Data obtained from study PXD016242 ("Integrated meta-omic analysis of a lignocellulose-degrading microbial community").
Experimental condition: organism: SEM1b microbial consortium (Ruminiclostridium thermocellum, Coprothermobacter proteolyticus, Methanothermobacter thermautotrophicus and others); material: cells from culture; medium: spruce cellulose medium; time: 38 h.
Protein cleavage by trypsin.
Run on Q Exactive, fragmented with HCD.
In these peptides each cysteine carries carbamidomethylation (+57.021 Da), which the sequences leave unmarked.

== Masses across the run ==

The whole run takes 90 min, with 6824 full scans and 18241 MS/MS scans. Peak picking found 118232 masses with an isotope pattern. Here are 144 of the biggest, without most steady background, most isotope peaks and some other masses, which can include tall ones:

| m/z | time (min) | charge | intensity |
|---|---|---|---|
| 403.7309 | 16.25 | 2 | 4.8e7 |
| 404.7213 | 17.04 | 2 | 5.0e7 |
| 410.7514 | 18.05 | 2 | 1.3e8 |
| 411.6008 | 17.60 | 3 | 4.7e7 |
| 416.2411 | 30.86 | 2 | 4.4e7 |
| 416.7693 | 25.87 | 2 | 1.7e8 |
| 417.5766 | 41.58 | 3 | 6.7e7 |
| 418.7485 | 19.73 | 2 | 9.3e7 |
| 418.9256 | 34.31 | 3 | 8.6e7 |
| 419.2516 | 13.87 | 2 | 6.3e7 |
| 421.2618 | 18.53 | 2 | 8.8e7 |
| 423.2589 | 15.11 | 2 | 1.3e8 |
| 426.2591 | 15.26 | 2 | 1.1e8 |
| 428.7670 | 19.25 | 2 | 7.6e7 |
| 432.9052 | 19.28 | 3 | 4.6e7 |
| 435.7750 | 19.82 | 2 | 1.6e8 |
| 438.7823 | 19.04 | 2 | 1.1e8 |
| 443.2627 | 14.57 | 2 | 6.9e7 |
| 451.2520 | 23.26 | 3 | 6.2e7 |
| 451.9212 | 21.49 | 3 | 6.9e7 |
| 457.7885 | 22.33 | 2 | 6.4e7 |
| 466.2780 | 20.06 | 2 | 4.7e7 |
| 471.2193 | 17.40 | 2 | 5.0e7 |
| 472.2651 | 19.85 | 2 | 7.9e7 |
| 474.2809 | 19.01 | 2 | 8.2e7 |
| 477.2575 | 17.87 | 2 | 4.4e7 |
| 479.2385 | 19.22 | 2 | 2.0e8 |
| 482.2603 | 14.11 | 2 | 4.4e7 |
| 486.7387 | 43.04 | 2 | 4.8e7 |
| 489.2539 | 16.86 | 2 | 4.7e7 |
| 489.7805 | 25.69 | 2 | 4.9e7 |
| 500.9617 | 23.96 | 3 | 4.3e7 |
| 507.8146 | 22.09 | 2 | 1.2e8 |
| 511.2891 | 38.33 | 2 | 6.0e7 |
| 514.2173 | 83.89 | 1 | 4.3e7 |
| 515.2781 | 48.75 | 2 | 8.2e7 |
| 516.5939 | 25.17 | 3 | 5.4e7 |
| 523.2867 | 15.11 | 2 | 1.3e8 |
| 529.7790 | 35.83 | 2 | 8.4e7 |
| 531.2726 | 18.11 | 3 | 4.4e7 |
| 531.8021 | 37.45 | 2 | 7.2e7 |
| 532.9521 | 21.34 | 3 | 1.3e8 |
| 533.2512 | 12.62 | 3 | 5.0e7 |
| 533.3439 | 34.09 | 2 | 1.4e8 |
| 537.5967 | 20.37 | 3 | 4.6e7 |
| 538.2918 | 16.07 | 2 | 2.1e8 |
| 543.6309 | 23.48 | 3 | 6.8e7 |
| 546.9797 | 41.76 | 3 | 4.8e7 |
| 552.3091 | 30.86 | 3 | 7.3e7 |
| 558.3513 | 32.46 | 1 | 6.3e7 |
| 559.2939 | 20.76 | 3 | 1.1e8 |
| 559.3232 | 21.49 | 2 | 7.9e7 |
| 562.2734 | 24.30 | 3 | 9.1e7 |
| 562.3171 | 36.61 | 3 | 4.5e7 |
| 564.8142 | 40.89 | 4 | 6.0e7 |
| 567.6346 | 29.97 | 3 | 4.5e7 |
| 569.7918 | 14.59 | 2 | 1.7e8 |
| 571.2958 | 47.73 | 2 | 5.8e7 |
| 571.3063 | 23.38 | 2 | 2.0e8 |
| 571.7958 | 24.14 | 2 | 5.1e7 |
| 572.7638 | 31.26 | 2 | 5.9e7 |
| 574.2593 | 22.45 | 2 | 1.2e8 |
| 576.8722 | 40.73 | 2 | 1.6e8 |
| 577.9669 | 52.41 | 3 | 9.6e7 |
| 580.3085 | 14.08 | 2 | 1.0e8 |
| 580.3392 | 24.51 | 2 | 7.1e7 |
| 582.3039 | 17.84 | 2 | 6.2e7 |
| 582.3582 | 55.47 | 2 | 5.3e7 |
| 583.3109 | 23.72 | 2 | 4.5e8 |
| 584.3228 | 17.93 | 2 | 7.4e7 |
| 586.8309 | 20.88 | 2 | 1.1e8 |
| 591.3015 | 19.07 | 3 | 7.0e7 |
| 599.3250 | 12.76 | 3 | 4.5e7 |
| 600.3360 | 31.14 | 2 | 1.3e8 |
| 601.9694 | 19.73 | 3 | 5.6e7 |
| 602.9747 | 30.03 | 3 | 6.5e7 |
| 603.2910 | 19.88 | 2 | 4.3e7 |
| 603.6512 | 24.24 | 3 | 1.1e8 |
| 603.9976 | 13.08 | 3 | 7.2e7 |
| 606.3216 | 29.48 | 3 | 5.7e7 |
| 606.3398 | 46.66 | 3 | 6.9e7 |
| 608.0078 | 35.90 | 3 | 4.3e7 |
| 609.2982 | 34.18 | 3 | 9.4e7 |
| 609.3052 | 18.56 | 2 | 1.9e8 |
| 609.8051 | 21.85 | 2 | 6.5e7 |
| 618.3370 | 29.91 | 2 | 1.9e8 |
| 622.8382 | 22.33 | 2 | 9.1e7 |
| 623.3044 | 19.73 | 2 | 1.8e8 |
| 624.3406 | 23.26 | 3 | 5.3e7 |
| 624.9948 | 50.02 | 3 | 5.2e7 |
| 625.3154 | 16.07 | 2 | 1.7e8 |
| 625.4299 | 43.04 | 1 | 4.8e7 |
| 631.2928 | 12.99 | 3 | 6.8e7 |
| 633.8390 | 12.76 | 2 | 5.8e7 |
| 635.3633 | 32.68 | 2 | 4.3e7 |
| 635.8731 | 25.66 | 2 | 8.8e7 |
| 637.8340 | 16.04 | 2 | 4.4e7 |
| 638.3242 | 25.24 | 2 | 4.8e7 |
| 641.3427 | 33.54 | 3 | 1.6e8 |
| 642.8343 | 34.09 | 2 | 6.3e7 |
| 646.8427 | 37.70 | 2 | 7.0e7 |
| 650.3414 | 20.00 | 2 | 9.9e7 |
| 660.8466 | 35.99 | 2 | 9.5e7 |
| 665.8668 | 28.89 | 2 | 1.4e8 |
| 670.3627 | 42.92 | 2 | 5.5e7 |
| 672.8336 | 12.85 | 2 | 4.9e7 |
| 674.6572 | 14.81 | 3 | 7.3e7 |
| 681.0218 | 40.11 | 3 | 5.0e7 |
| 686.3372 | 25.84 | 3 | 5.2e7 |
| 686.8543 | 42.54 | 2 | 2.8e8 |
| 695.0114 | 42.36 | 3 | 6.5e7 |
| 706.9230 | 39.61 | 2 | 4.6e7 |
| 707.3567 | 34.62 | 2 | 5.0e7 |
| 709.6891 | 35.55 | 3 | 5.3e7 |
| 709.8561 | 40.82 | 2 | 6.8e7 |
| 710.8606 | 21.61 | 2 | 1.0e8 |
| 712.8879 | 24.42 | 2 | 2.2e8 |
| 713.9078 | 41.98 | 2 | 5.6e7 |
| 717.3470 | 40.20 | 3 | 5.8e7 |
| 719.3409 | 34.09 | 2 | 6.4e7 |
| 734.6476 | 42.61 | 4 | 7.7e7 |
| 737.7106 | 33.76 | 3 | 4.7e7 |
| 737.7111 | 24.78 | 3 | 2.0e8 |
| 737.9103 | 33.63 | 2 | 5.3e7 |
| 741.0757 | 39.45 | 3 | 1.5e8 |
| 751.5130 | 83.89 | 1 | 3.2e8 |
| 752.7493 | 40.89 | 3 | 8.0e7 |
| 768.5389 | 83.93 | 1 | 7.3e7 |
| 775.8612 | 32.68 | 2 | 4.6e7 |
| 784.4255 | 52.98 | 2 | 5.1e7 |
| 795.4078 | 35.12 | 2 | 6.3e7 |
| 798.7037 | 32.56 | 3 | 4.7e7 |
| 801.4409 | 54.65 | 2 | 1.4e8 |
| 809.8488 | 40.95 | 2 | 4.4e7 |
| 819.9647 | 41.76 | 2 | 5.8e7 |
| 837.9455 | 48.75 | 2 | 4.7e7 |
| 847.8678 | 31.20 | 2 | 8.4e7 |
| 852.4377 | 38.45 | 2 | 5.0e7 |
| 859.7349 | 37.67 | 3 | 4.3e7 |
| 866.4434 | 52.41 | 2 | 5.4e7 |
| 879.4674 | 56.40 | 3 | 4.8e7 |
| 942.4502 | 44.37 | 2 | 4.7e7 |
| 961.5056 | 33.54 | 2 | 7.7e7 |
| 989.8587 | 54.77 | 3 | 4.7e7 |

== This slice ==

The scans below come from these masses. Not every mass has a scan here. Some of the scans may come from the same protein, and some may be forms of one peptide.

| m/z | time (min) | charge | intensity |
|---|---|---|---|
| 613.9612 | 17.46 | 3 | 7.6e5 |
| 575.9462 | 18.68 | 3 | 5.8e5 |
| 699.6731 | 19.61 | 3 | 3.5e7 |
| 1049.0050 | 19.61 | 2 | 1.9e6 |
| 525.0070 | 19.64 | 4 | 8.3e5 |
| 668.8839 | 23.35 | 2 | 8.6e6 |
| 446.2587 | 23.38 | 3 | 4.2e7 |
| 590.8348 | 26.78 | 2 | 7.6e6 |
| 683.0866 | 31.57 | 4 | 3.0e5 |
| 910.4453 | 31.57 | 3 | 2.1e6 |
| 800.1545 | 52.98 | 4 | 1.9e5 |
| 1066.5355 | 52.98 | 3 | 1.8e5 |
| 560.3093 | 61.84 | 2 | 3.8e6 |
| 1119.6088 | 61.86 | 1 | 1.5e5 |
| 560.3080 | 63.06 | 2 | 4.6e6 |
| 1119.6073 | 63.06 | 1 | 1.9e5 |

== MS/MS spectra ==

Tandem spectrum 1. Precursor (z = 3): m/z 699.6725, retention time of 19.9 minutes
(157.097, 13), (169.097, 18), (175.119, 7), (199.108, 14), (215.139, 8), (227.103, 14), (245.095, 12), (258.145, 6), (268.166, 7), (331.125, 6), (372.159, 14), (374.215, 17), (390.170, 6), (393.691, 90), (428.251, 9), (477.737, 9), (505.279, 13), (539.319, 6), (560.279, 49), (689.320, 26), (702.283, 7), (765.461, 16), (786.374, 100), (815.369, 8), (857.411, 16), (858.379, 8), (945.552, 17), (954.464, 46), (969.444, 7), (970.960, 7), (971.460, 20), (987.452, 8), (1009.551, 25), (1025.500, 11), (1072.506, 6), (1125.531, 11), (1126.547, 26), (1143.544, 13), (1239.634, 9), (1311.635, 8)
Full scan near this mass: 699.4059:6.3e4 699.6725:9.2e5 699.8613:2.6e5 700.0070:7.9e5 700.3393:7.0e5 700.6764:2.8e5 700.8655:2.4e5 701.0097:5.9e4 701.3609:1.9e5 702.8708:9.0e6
Peak annotations: {"y1": 175.12, "y4": 374.22, "y6": 560.28, "y7": 689.32, "y8": 786.37, "y8²⁺": 393.69, "y9": 857.41, "y10": 954.46, "y10²⁺": 477.74, "y11": 1025.50, "y12": 1126.55, "y13": 1239.63, "y19²⁺": 970.96, "b2": 157.10, "b3": 258.15, "b8": 858.38, "b9": 971.46, "b10": 1072.51, "b11": 1143.54, "b13": 1311.64, "b11-H2O": 1125.53, "internal-AP": 169.10, "internal-PE-CO": 199.11, "internal-IT": 215.14, "internal-PE": 227.10, "internal-TND": 331.13}
Top candidate: GVTNDAYHITAPAPEGEGAAR
Match probability: 99%
Source protein: 3-oxoacyl-[acyl-carrier-protein] synthase 2 (Cthe_0932, A3DDY7, Acetivibrio thermocellus)

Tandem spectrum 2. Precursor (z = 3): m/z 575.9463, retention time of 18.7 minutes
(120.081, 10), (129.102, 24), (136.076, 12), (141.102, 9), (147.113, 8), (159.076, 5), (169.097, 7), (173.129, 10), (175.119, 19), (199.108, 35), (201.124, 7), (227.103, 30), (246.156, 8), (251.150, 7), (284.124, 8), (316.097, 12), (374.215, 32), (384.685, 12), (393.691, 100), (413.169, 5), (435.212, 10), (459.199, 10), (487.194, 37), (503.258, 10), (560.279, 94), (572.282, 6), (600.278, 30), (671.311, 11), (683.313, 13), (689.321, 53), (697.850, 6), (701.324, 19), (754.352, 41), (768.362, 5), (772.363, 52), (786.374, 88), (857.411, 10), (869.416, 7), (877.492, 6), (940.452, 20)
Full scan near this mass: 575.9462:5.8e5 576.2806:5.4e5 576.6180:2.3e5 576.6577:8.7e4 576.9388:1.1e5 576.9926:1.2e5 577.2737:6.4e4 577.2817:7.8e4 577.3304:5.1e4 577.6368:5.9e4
Against scan 1, this peptide measures about 371.18 Da lighter. The peaks in common include scan 1's y1, y4, y6, y7, y8, y8²⁺ and y9. Moved by the same mass: that scan's b8 to 487.19 (b4 here), b9 to 600.28 (b5 here), b10 to 701.32 (b6 here), b11 to 772.36 (b7 here), b13 to 940.45 (b9 here).
Peak annotations: {"y1": 175.12, "y2": 246.16, "y4": 374.22, "y5": 503.26, "y6": 560.28, "y7": 689.32, "y8": 786.37, "y8²⁺": 393.69, "y9": 857.41, "b4": 487.19, "b5": 600.28, "b6": 701.32, "b7": 772.36, "b8": 869.42, "b8²⁺": 435.21, "b9": 940.45, "y7-H2O": 671.31, "y8-H2O": 768.36, "y8-H2O²⁺": 384.69, "b6-H2O": 683.31, "b7-H2O": 754.35, "a2": 159.08, "a4": 459.20, "a5": 572.28, "internal-AP-CO": 141.10, "internal-AP": 169.10, "internal-PE-CO": 199.11, "internal-PE": 227.10, "internal-HI": 251.15, "internal-PEG": 284.12, "internal-PEGE": 413.17, "immonium Y": 136.08}
Top candidate: DAYHITAPAPEGEGAAR
Match probability: 99%
Source protein: 3-oxoacyl-[acyl-carrier-protein] synthase 2 (Cthe_0932, A3DDY7, Acetivibrio thermocellus)

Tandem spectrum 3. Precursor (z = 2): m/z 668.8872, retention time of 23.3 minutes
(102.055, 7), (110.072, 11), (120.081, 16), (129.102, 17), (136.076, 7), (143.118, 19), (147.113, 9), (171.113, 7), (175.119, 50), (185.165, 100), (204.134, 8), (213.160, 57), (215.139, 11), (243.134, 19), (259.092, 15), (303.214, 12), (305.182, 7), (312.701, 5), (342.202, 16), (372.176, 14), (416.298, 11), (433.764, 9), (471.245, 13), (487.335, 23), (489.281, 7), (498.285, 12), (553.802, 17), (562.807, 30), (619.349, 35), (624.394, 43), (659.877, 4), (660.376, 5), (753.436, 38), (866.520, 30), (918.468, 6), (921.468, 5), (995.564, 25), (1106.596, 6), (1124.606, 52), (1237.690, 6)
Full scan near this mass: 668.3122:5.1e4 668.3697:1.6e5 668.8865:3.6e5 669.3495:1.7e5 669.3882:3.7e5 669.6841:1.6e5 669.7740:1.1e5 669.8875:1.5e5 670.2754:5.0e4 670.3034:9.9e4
Peak annotations: {"y1": 175.12, "y2": 303.21, "y3": 416.30, "y4": 487.34, "y5": 624.39, "y5²⁺": 312.70, "y6": 753.44, "y7": 866.52, "y7²⁺": 433.76, "y8": 995.56, "y8²⁺": 498.29, "y9": 1124.61, "y9²⁺": 562.81, "y10": 1237.69, "y10²⁺": 619.35, "b2": 213.16, "b3": 342.20, "b4": 471.25, "b8": 921.47, "y8-H2O²⁺": 489.28, "y9-H2O": 1106.60, "y9-H2O²⁺": 553.80, "a2": 185.17, "precursor-H2O²⁺": 659.88, "precursor-NH3²⁺": 660.38, "internal-LE-CO": 215.14, "internal-LE": 243.13, "internal-EE": 259.09, "internal-LEE": 372.18, "immonium E": 102.06, "immonium H": 110.07}
Top candidate: VLEELEHALKR
Match probability: 99%
Source protein: 3-oxoacyl-[acyl-carrier-protein] synthase 2 (Cthe_0932, A3DDY7, Acetivibrio thermocellus)

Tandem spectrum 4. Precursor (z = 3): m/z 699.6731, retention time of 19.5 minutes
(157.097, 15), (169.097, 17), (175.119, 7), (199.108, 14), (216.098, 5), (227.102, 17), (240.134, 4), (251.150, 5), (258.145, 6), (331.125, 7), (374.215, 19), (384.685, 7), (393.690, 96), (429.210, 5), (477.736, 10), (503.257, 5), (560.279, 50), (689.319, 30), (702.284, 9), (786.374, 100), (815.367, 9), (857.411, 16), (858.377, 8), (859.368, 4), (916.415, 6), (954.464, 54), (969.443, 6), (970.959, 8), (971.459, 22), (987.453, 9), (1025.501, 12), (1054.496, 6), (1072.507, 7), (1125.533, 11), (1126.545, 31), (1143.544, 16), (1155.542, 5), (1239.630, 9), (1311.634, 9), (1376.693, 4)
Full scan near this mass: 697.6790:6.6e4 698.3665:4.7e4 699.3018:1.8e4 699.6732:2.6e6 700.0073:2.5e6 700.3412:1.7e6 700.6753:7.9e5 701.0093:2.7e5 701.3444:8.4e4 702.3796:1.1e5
The same precursor as scan 1 and at about the same time. Recurring here: that scan's y8²⁺, y9, y10, y10²⁺, y11, y12, y13 and y19²⁺.
Peak annotations: {"y1": 175.12, "y4": 374.22, "y5": 503.26, "y6": 560.28, "y7": 689.32, "y8": 786.37, "y8²⁺": 393.69, "y9": 857.41, "y9²⁺": 429.21, "y10": 954.46, "y10²⁺": 477.74, "y11": 1025.50, "y12": 1126.55, "y13": 1239.63, "y14": 1376.69, "y19²⁺": 970.96, "b2": 157.10, "b3": 258.15, "b8": 858.38, "b9": 971.46, "b10": 1072.51, "b11": 1143.54, "b13": 1311.63, "y8-H2O²⁺": 384.69, "b3-H2O": 240.13, "b10-H2O": 1054.50, "b11-H2O": 1125.53, "internal-AP": 169.10, "internal-PE-CO": 199.11, "internal-TN": 216.10, "internal-PE": 227.10, "internal-HI": 251.15, "internal-TND": 331.13}
Top candidate: GVTNDAYHITAPAPEGEGAAR
Match probability: 99%
Source protein: 3-oxoacyl-[acyl-carrier-protein] synthase 2 (Cthe_0932, A3DDY7, Acetivibrio thermocellus)

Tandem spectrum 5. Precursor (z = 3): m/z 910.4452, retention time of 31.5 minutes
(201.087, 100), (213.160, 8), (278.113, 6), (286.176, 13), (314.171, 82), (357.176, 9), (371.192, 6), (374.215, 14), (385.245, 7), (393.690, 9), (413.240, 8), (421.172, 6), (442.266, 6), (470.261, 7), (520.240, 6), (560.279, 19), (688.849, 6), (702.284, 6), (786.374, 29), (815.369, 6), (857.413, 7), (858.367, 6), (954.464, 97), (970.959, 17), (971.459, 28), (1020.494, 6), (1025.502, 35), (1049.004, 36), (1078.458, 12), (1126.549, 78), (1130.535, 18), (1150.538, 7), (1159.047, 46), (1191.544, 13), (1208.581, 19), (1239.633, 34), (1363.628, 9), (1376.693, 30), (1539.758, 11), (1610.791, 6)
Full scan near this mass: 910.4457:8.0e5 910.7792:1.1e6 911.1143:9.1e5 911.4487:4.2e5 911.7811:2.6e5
Compared with scan 4, this peptide measures about 632.32 Da heavier. Shared peaks include scan 4's y8²⁺, y9, y10, y11, y12, y13, y14 and y19²⁺.
Peak annotations: {"y4": 374.22, "y6": 560.28, "y8": 786.37, "y8²⁺": 393.69, "y9": 857.41, "y10": 954.46, "y11": 1025.50, "y12": 1126.55, "y13": 1239.63, "y14": 1376.69, "y14²⁺": 688.85, "y15": 1539.76, "y16": 1610.79, "y19²⁺": 970.96, "y20²⁺": 1020.49, "y21²⁺": 1049.00, "y22²⁺": 1130.54, "y23²⁺": 1159.05, "y24²⁺": 1208.58, "b2": 201.09, "b3": 314.17, "b4": 413.24, "b5": 470.26, "y23-NH3²⁺": 1150.54, "a3": 286.18, "a4": 385.25, "a5": 442.27, "internal-IV": 213.16, "internal-GYG": 278.11, "y19²⁺ M+1": 971.46}
Top candidate: AEIVGYGVTNDAYHITAPAPEGEGAAR
Match probability: 99%
Source protein: 3-oxoacyl-[acyl-carrier-protein] synthase 2 (Cthe_0932, A3DDY7, Acetivibrio thermocellus)

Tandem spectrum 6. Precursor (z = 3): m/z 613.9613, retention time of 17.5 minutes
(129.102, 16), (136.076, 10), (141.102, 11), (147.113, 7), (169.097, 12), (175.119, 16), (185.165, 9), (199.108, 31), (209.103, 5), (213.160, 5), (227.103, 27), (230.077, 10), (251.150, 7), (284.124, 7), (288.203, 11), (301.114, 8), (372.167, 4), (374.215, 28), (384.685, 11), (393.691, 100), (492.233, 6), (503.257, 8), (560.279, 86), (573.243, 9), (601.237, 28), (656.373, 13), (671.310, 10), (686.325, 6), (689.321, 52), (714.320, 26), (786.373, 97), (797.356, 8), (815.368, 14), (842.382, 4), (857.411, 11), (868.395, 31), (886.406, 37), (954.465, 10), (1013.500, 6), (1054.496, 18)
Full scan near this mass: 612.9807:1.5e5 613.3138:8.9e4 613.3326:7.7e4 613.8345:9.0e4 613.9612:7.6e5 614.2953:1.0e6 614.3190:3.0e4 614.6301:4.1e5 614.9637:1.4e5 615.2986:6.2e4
Compared with scan 2, this peptide measures about 114.05 Da heavier. The peaks in common include scan 2's y1, y4, y5, y6, y7, y8, y8²⁺ and y9. Moved by the same mass, divided by the ion's charge: that scan's b4 to 601.24 (b5 here), b5 to 714.32 (b6 here), b6 to 815.37 (b7 here), b7 to 886.41 (b8 here), b8²⁺ to 492.23 (b9²⁺ here).
Peak annotations: {"y1": 175.12, "y4": 374.22, "y5": 503.26, "y6": 560.28, "y7": 689.32, "y8": 786.37, "y8²⁺": 393.69, "y9": 857.41, "y10": 954.47, "b2": 230.08, "b3": 301.11, "b5": 601.24, "b6": 714.32, "b7": 815.37, "b8": 886.41, "b9²⁺": 492.23, "b10": 1054.50, "y7-H2O": 671.31, "y8-H2O²⁺": 384.69, "b7-H2O": 797.36, "b8-H2O": 868.40, "a5": 573.24, "a6": 686.33, "internal-AP-CO": 141.10, "internal-AP": 169.10, "internal-PE-CO": 199.11, "internal-PE": 227.10, "internal-HI": 251.15, "internal-PEG": 284.12, "internal-AYH": 372.17, "immonium Y": 136.08}
Top candidate: NDAYHITAPAPEGEGAAR
Match probability: 99%
Source protein: 3-oxoacyl-[acyl-carrier-protein] synthase 2 (Cthe_0932, A3DDY7, Acetivibrio thermocellus)

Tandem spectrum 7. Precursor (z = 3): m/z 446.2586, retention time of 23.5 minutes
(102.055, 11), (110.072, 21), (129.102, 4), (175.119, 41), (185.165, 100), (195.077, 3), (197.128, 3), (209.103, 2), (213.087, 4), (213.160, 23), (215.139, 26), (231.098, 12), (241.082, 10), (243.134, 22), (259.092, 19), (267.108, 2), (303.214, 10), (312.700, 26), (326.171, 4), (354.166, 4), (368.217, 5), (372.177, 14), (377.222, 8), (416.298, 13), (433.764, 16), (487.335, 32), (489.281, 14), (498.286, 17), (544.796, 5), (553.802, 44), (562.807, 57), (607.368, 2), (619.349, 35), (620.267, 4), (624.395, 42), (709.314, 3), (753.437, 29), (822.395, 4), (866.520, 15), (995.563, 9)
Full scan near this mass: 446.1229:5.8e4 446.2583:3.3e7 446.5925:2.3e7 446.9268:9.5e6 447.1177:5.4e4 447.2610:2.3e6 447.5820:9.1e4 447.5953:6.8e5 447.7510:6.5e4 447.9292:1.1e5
Same neutral mass as scan 3, at another charge and at about the same time. Shared peaks include scan 3's y5²⁺, y6, y7, y7²⁺, y8, y8²⁺, y9²⁺ and y10²⁺.
Peak annotations: {"y1": 175.12, "y2": 303.21, "y3": 416.30, "y4": 487.34, "y5": 624.40, "y5²⁺": 312.70, "y6": 753.44, "y6²⁺": 377.22, "y7": 866.52, "y7²⁺": 433.76, "y8": 995.56, "y8²⁺": 498.29, "y9²⁺": 562.81, "y10²⁺": 619.35, "b2": 213.16, "y5-NH3": 607.37, "y6-H2O²⁺": 368.22, "y8-H2O²⁺": 489.28, "y9-H2O²⁺": 553.80, "a2": 185.17, "internal-HA": 209.10, "internal-LE-CO": 215.14, "internal-EE-CO": 231.10, "internal-EE-H2O": 241.08, "internal-LE": 243.13, "internal-EE": 259.09, "internal-EH": 267.11, "internal-LEE-H2O": 354.17, "internal-LEE": 372.18, "immonium E": 102.06, "immonium H": 110.07}
Top candidate: VLEELEHALKR
Match probability: 99%
Source protein: 3-oxoacyl-[acyl-carrier-protein] synthase 2 (Cthe_0932, A3DDY7, Acetivibrio thermocellus)

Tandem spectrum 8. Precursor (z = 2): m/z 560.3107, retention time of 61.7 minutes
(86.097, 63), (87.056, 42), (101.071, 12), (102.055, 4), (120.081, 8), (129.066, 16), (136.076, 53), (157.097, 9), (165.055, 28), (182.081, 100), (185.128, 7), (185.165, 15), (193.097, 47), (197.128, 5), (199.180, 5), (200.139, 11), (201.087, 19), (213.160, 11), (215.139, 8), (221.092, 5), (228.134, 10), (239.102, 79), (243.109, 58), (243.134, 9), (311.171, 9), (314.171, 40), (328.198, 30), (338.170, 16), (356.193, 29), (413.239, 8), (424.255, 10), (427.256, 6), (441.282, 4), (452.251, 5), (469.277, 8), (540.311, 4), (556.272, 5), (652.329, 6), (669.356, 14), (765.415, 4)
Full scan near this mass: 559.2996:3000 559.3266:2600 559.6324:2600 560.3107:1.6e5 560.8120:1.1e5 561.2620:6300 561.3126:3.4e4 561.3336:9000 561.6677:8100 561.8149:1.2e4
Peak annotations: {"y1": 182.08, "y2": 239.10, "y3": 338.17, "b2": 129.07, "b3": 243.11, "b4": 356.19, "b5": 469.28, "b6": 540.31, "b7": 669.36, "y2-H2O": 221.09, "b5-NH3": 452.25, "b7-NH3": 652.33, "b8-NH3": 765.42, "a2": 101.07, "a4": 328.20, "a5": 441.28, "internal-VG": 157.10, "internal-LA": 185.13, "internal-IV-CO": 185.17, "internal-NI-CO": 200.14, "internal-AE": 201.09, "internal-IV": 213.16, "internal-EI-CO": 215.14, "internal-NI": 228.13, "internal-EI": 243.13, "internal-LAE": 314.17, "internal-AEIV": 413.24, "internal-ILAE": 427.26, "immonium L/I": 86.10, "immonium N": 87.06, "immonium E": 102.06, "immonium Y": 136.08}
Top candidate: GANILAEIVGY
Match probability: 90%
Source protein: 3-oxoacyl-[acyl-carrier-protein] synthase 2 (Cthe_0932, A3DDY7, Acetivibrio thermocellus)

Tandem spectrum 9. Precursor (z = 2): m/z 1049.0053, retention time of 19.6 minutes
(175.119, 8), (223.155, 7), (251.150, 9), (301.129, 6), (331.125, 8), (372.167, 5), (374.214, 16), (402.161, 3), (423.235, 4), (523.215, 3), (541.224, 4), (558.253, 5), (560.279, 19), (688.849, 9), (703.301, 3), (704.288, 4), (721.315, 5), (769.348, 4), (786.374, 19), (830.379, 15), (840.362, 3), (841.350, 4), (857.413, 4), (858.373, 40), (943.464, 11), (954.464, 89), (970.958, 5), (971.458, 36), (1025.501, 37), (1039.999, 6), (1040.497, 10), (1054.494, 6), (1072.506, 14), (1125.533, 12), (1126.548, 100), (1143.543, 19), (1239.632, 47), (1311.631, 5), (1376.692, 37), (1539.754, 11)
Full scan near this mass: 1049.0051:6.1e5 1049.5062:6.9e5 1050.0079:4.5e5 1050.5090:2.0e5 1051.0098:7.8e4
The same neutral mass as scan 1, in a different charge state and at about the same time. Shared peaks include that scan's y6, y8, y9, y10, y11, y12, y13 and y19²⁺.
Peak annotations: {"y1": 175.12, "y4": 374.21, "y6": 560.28, "y8": 786.37, "y9": 857.41, "y10": 954.46, "y11": 1025.50, "y12": 1126.55, "y13": 1239.63, "y14": 1376.69, "y14²⁺": 688.85, "y15": 1539.75, "y19²⁺": 970.96, "b6": 558.25, "b7": 721.32, "b8": 858.37, "b9": 971.46, "b10": 1072.51, "b11": 1143.54, "b13": 1311.63, "y8-NH3": 769.35, "b6-NH3": 541.22, "b7-H2O": 703.30, "b7-NH3": 704.29, "b8-H2O": 840.36, "b8-NH3": 841.35, "b10-H2O": 1054.49, "b11-H2O": 1125.53, "a8": 830.38, "a9": 943.46, "precursor-H2O²⁺": 1040.00, "precursor-NH3²⁺": 1040.50, "internal-HI-CO": 223.16, "internal-HI": 251.15, "internal-YH": 301.13, "internal-TND": 331.13, "internal-AYH": 372.17, "internal-TNDA": 402.16, "internal-HITA": 423.24}
Top candidate: GVTNDAYHITAPAPEGEGAAR
Match probability: 99%
Source protein: 3-oxoacyl-[acyl-carrier-protein] synthase 2 (Cthe_0932, A3DDY7, Acetivibrio thermocellus)

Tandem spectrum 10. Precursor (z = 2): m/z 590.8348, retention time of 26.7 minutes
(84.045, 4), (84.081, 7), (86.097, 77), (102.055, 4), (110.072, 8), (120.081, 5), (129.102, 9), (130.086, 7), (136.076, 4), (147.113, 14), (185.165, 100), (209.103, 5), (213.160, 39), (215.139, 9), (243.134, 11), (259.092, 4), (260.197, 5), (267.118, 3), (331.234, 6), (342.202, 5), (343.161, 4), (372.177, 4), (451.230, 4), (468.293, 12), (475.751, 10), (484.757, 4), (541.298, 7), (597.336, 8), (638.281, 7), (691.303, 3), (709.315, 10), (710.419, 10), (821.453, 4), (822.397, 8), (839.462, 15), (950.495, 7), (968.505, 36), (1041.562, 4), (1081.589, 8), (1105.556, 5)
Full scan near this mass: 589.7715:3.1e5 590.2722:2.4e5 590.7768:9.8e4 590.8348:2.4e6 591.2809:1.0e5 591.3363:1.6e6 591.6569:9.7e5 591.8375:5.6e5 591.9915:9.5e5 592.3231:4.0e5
Against scan 7, this peptide measures about 156.10 Da lighter. Recurring here: scan 7's b2. Shifted by that mass: that scan's y2 to 147.11 (y1 here), y3 to 260.20 (y2 here), y4 to 331.23 (y3 here), y5 to 468.29 (y4 here), y6 to 597.34 (y5 here).
Peak annotations: {"y1": 147.11, "y2": 260.20, "y3": 331.23, "y4": 468.29, "y5": 597.34, "y6": 710.42, "y7": 839.46, "y8": 968.51, "y8²⁺": 484.76, "y9": 1081.59, "y9²⁺": 541.30, "b2": 213.16, "b3": 342.20, "y1-H2O": 129.10, "y1-NH3": 130.09, "y7-H2O": 821.45, "y8-H2O": 950.50, "y8-H2O²⁺": 475.75, "a2": 185.17, "internal-HA": 209.10, "internal-LE-CO": 215.14, "internal-LE": 243.13, "internal-EE": 259.09, "internal-LEE": 372.18, "internal-LEHA": 451.23, "immonium E-H2O": 84.05, "immonium K-NH3": 84.08, "immonium L/I": 86.10, "immonium E": 102.06, "immonium H": 110.07}
Top candidate: VLEELEHALK
Match probability: 99%
Source protein: 3-oxoacyl-[acyl-carrier-protein] synthase 2 (Cthe_0932, A3DDY7, Acetivibrio thermocellus)

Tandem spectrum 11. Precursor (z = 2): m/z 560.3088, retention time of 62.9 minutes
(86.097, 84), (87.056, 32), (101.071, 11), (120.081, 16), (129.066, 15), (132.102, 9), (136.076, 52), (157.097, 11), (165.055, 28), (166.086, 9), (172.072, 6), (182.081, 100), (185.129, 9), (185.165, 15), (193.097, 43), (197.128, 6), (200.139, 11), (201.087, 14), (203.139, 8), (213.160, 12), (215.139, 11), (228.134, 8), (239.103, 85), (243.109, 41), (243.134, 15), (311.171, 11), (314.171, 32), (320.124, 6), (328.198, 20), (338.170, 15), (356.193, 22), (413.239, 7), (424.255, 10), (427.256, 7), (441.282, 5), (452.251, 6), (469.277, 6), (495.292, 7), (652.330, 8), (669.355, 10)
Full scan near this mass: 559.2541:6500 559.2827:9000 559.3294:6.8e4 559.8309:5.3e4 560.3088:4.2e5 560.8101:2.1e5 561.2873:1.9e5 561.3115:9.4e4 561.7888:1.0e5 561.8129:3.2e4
The same precursor as scan 8. Shared peaks include scan 8's b2, b3, b4, b5, b7, y1, y2 and y3.
Peak annotations: {"y1": 182.08, "y2": 239.10, "y3": 338.17, "b2": 129.07, "b3": 243.11, "b4": 356.19, "b5": 469.28, "b7": 669.36, "b5-NH3": 452.25, "b7-NH3": 652.33, "a2": 101.07, "a4": 328.20, "a5": 441.28, "internal-VG": 157.10, "internal-LA": 185.13, "internal-IV-CO": 185.17, "internal-NI-CO": 200.14, "internal-AE": 201.09, "internal-IV": 213.16, "internal-EI-CO": 215.14, "internal-NI": 228.13, "internal-EI": 243.13, "internal-LAE": 314.17, "internal-AEIV": 413.24, "internal-ILAE": 427.26, "immonium L/I": 86.10, "immonium N": 87.06, "immonium Y": 136.08}
Top candidate: GANILAEIVGY
Match probability: 99%
Source protein: 3-oxoacyl-[acyl-carrier-protein] synthase 2 (Cthe_0932, A3DDY7, Acetivibrio thermocellus)

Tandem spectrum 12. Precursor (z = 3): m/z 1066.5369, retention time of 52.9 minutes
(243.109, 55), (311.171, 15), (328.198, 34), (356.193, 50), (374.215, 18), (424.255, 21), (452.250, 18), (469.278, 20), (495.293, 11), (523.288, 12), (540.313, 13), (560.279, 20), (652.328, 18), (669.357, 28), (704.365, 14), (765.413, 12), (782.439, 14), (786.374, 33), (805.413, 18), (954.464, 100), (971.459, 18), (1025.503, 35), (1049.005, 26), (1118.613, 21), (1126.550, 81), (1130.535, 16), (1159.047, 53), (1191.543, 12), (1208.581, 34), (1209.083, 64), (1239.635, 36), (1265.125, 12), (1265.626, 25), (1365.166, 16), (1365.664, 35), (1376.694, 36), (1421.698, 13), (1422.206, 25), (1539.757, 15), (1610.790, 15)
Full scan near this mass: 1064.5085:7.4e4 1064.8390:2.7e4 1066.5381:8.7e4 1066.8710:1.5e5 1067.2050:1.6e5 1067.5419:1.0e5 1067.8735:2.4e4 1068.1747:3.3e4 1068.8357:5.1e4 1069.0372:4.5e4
Compared with scan 5, this peptide measures about 468.28 Da heavier. The peaks in common include scan 5's y13, y14, y15, y16, y21²⁺, y22²⁺, y23²⁺ and y24²⁺. Moved by the same mass: scan 5's b2 to 669.36 (b7 here), b3 to 782.44 (b8 here).
Peak annotations: {"y4": 374.22, "y6": 560.28, "y8": 786.37, "y10": 954.46, "y11": 1025.50, "y12": 1126.55, "y13": 1239.64, "y14": 1376.69, "y15": 1539.76, "y16": 1610.79, "y21²⁺": 1049.01, "y22²⁺": 1130.54, "y23²⁺": 1159.05, "y24²⁺": 1208.58, "y25²⁺": 1265.13, "y27²⁺": 1365.17, "y28²⁺": 1421.70, "b3": 243.11, "b4": 356.19, "b5": 469.28, "b6": 540.31, "b7": 669.36, "b8": 782.44, "b5-NH3": 452.25, "b6-NH3": 523.29, "b7-NH3": 652.33, "b8-NH3": 765.41, "a4": 328.20, "y24²⁺ M+1": 1209.08, "y25²⁺ M+1": 1265.63, "y27²⁺ M+1": 1365.66, "y28²⁺ M+1": 1422.21}
Top candidate: GANILAEIVGYGVTNDAYHITAPAPEGEGAAR
Match probability: 99%
Source protein: 3-oxoacyl-[acyl-carrier-protein] synthase 2 (Cthe_0932, A3DDY7, Acetivibrio thermocellus)

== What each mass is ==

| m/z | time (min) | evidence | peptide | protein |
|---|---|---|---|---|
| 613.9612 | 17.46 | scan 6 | NDAYHITAPAPEGEGAAR | 3-oxoacyl-[acyl-carrier-protein] synthase 2 (A3DDY7) |
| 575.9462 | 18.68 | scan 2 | DAYHITAPAPEGEGAAR | 3-oxoacyl-[acyl-carrier-protein] synthase 2 (A3DDY7) |
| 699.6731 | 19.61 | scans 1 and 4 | GVTNDAYHITAPAPEGEGAAR | 3-oxoacyl-[acyl-carrier-protein] synthase 2 (A3DDY7) |
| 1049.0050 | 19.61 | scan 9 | GVTNDAYHITAPAPEGEGAAR | 3-oxoacyl-[acyl-carrier-protein] synthase 2 (A3DDY7) |
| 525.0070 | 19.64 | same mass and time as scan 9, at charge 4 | GVTNDAYHITAPAPEGEGAAR | 3-oxoacyl-[acyl-carrier-protein] synthase 2 (A3DDY7) |
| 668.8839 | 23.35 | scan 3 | VLEELEHALKR | 3-oxoacyl-[acyl-carrier-protein] synthase 2 (A3DDY7) |
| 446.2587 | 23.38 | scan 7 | VLEELEHALKR | 3-oxoacyl-[acyl-carrier-protein] synthase 2 (A3DDY7) |
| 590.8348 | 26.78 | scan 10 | VLEELEHALK | 3-oxoacyl-[acyl-carrier-protein] synthase 2 (A3DDY7) |
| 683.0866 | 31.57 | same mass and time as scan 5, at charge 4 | AEIVGYGVTNDAYHITAPAPEGEGAAR | 3-oxoacyl-[acyl-carrier-protein] synthase 2 (A3DDY7) |
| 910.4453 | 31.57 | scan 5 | AEIVGYGVTNDAYHITAPAPEGEGAAR | 3-oxoacyl-[acyl-carrier-protein] synthase 2 (A3DDY7) |
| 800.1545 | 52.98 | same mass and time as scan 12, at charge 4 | GANILAEIVGYGVTNDAYHITAPAPEGEGAAR | 3-oxoacyl-[acyl-carrier-protein] synthase 2 (A3DDY7) |
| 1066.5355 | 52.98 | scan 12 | GANILAEIVGYGVTNDAYHITAPAPEGEGAAR | 3-oxoacyl-[acyl-carrier-protein] synthase 2 (A3DDY7) |
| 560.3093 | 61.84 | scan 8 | GANILAEIVGY | 3-oxoacyl-[acyl-carrier-protein] synthase 2 (A3DDY7) |
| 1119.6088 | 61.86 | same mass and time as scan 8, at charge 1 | GANILAEIVGY | 3-oxoacyl-[acyl-carrier-protein] synthase 2 (A3DDY7) |
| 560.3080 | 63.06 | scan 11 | GANILAEIVGY | 3-oxoacyl-[acyl-carrier-protein] synthase 2 (A3DDY7) |
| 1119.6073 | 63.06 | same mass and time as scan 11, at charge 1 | GANILAEIVGY | 3-oxoacyl-[acyl-carrier-protein] synthase 2 (A3DDY7) |

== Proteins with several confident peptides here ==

- Scans 1, 2, 3, 4, 5, 6, 7, 8, 9, 10, 11 and 12: 8 peptides of 3-oxoacyl-[acyl-carrier-protein] synthase 2 (Cthe_0932, A3DDY7, Acetivibrio thermocellus). These scans cover residues 238-280 of its 411 residues.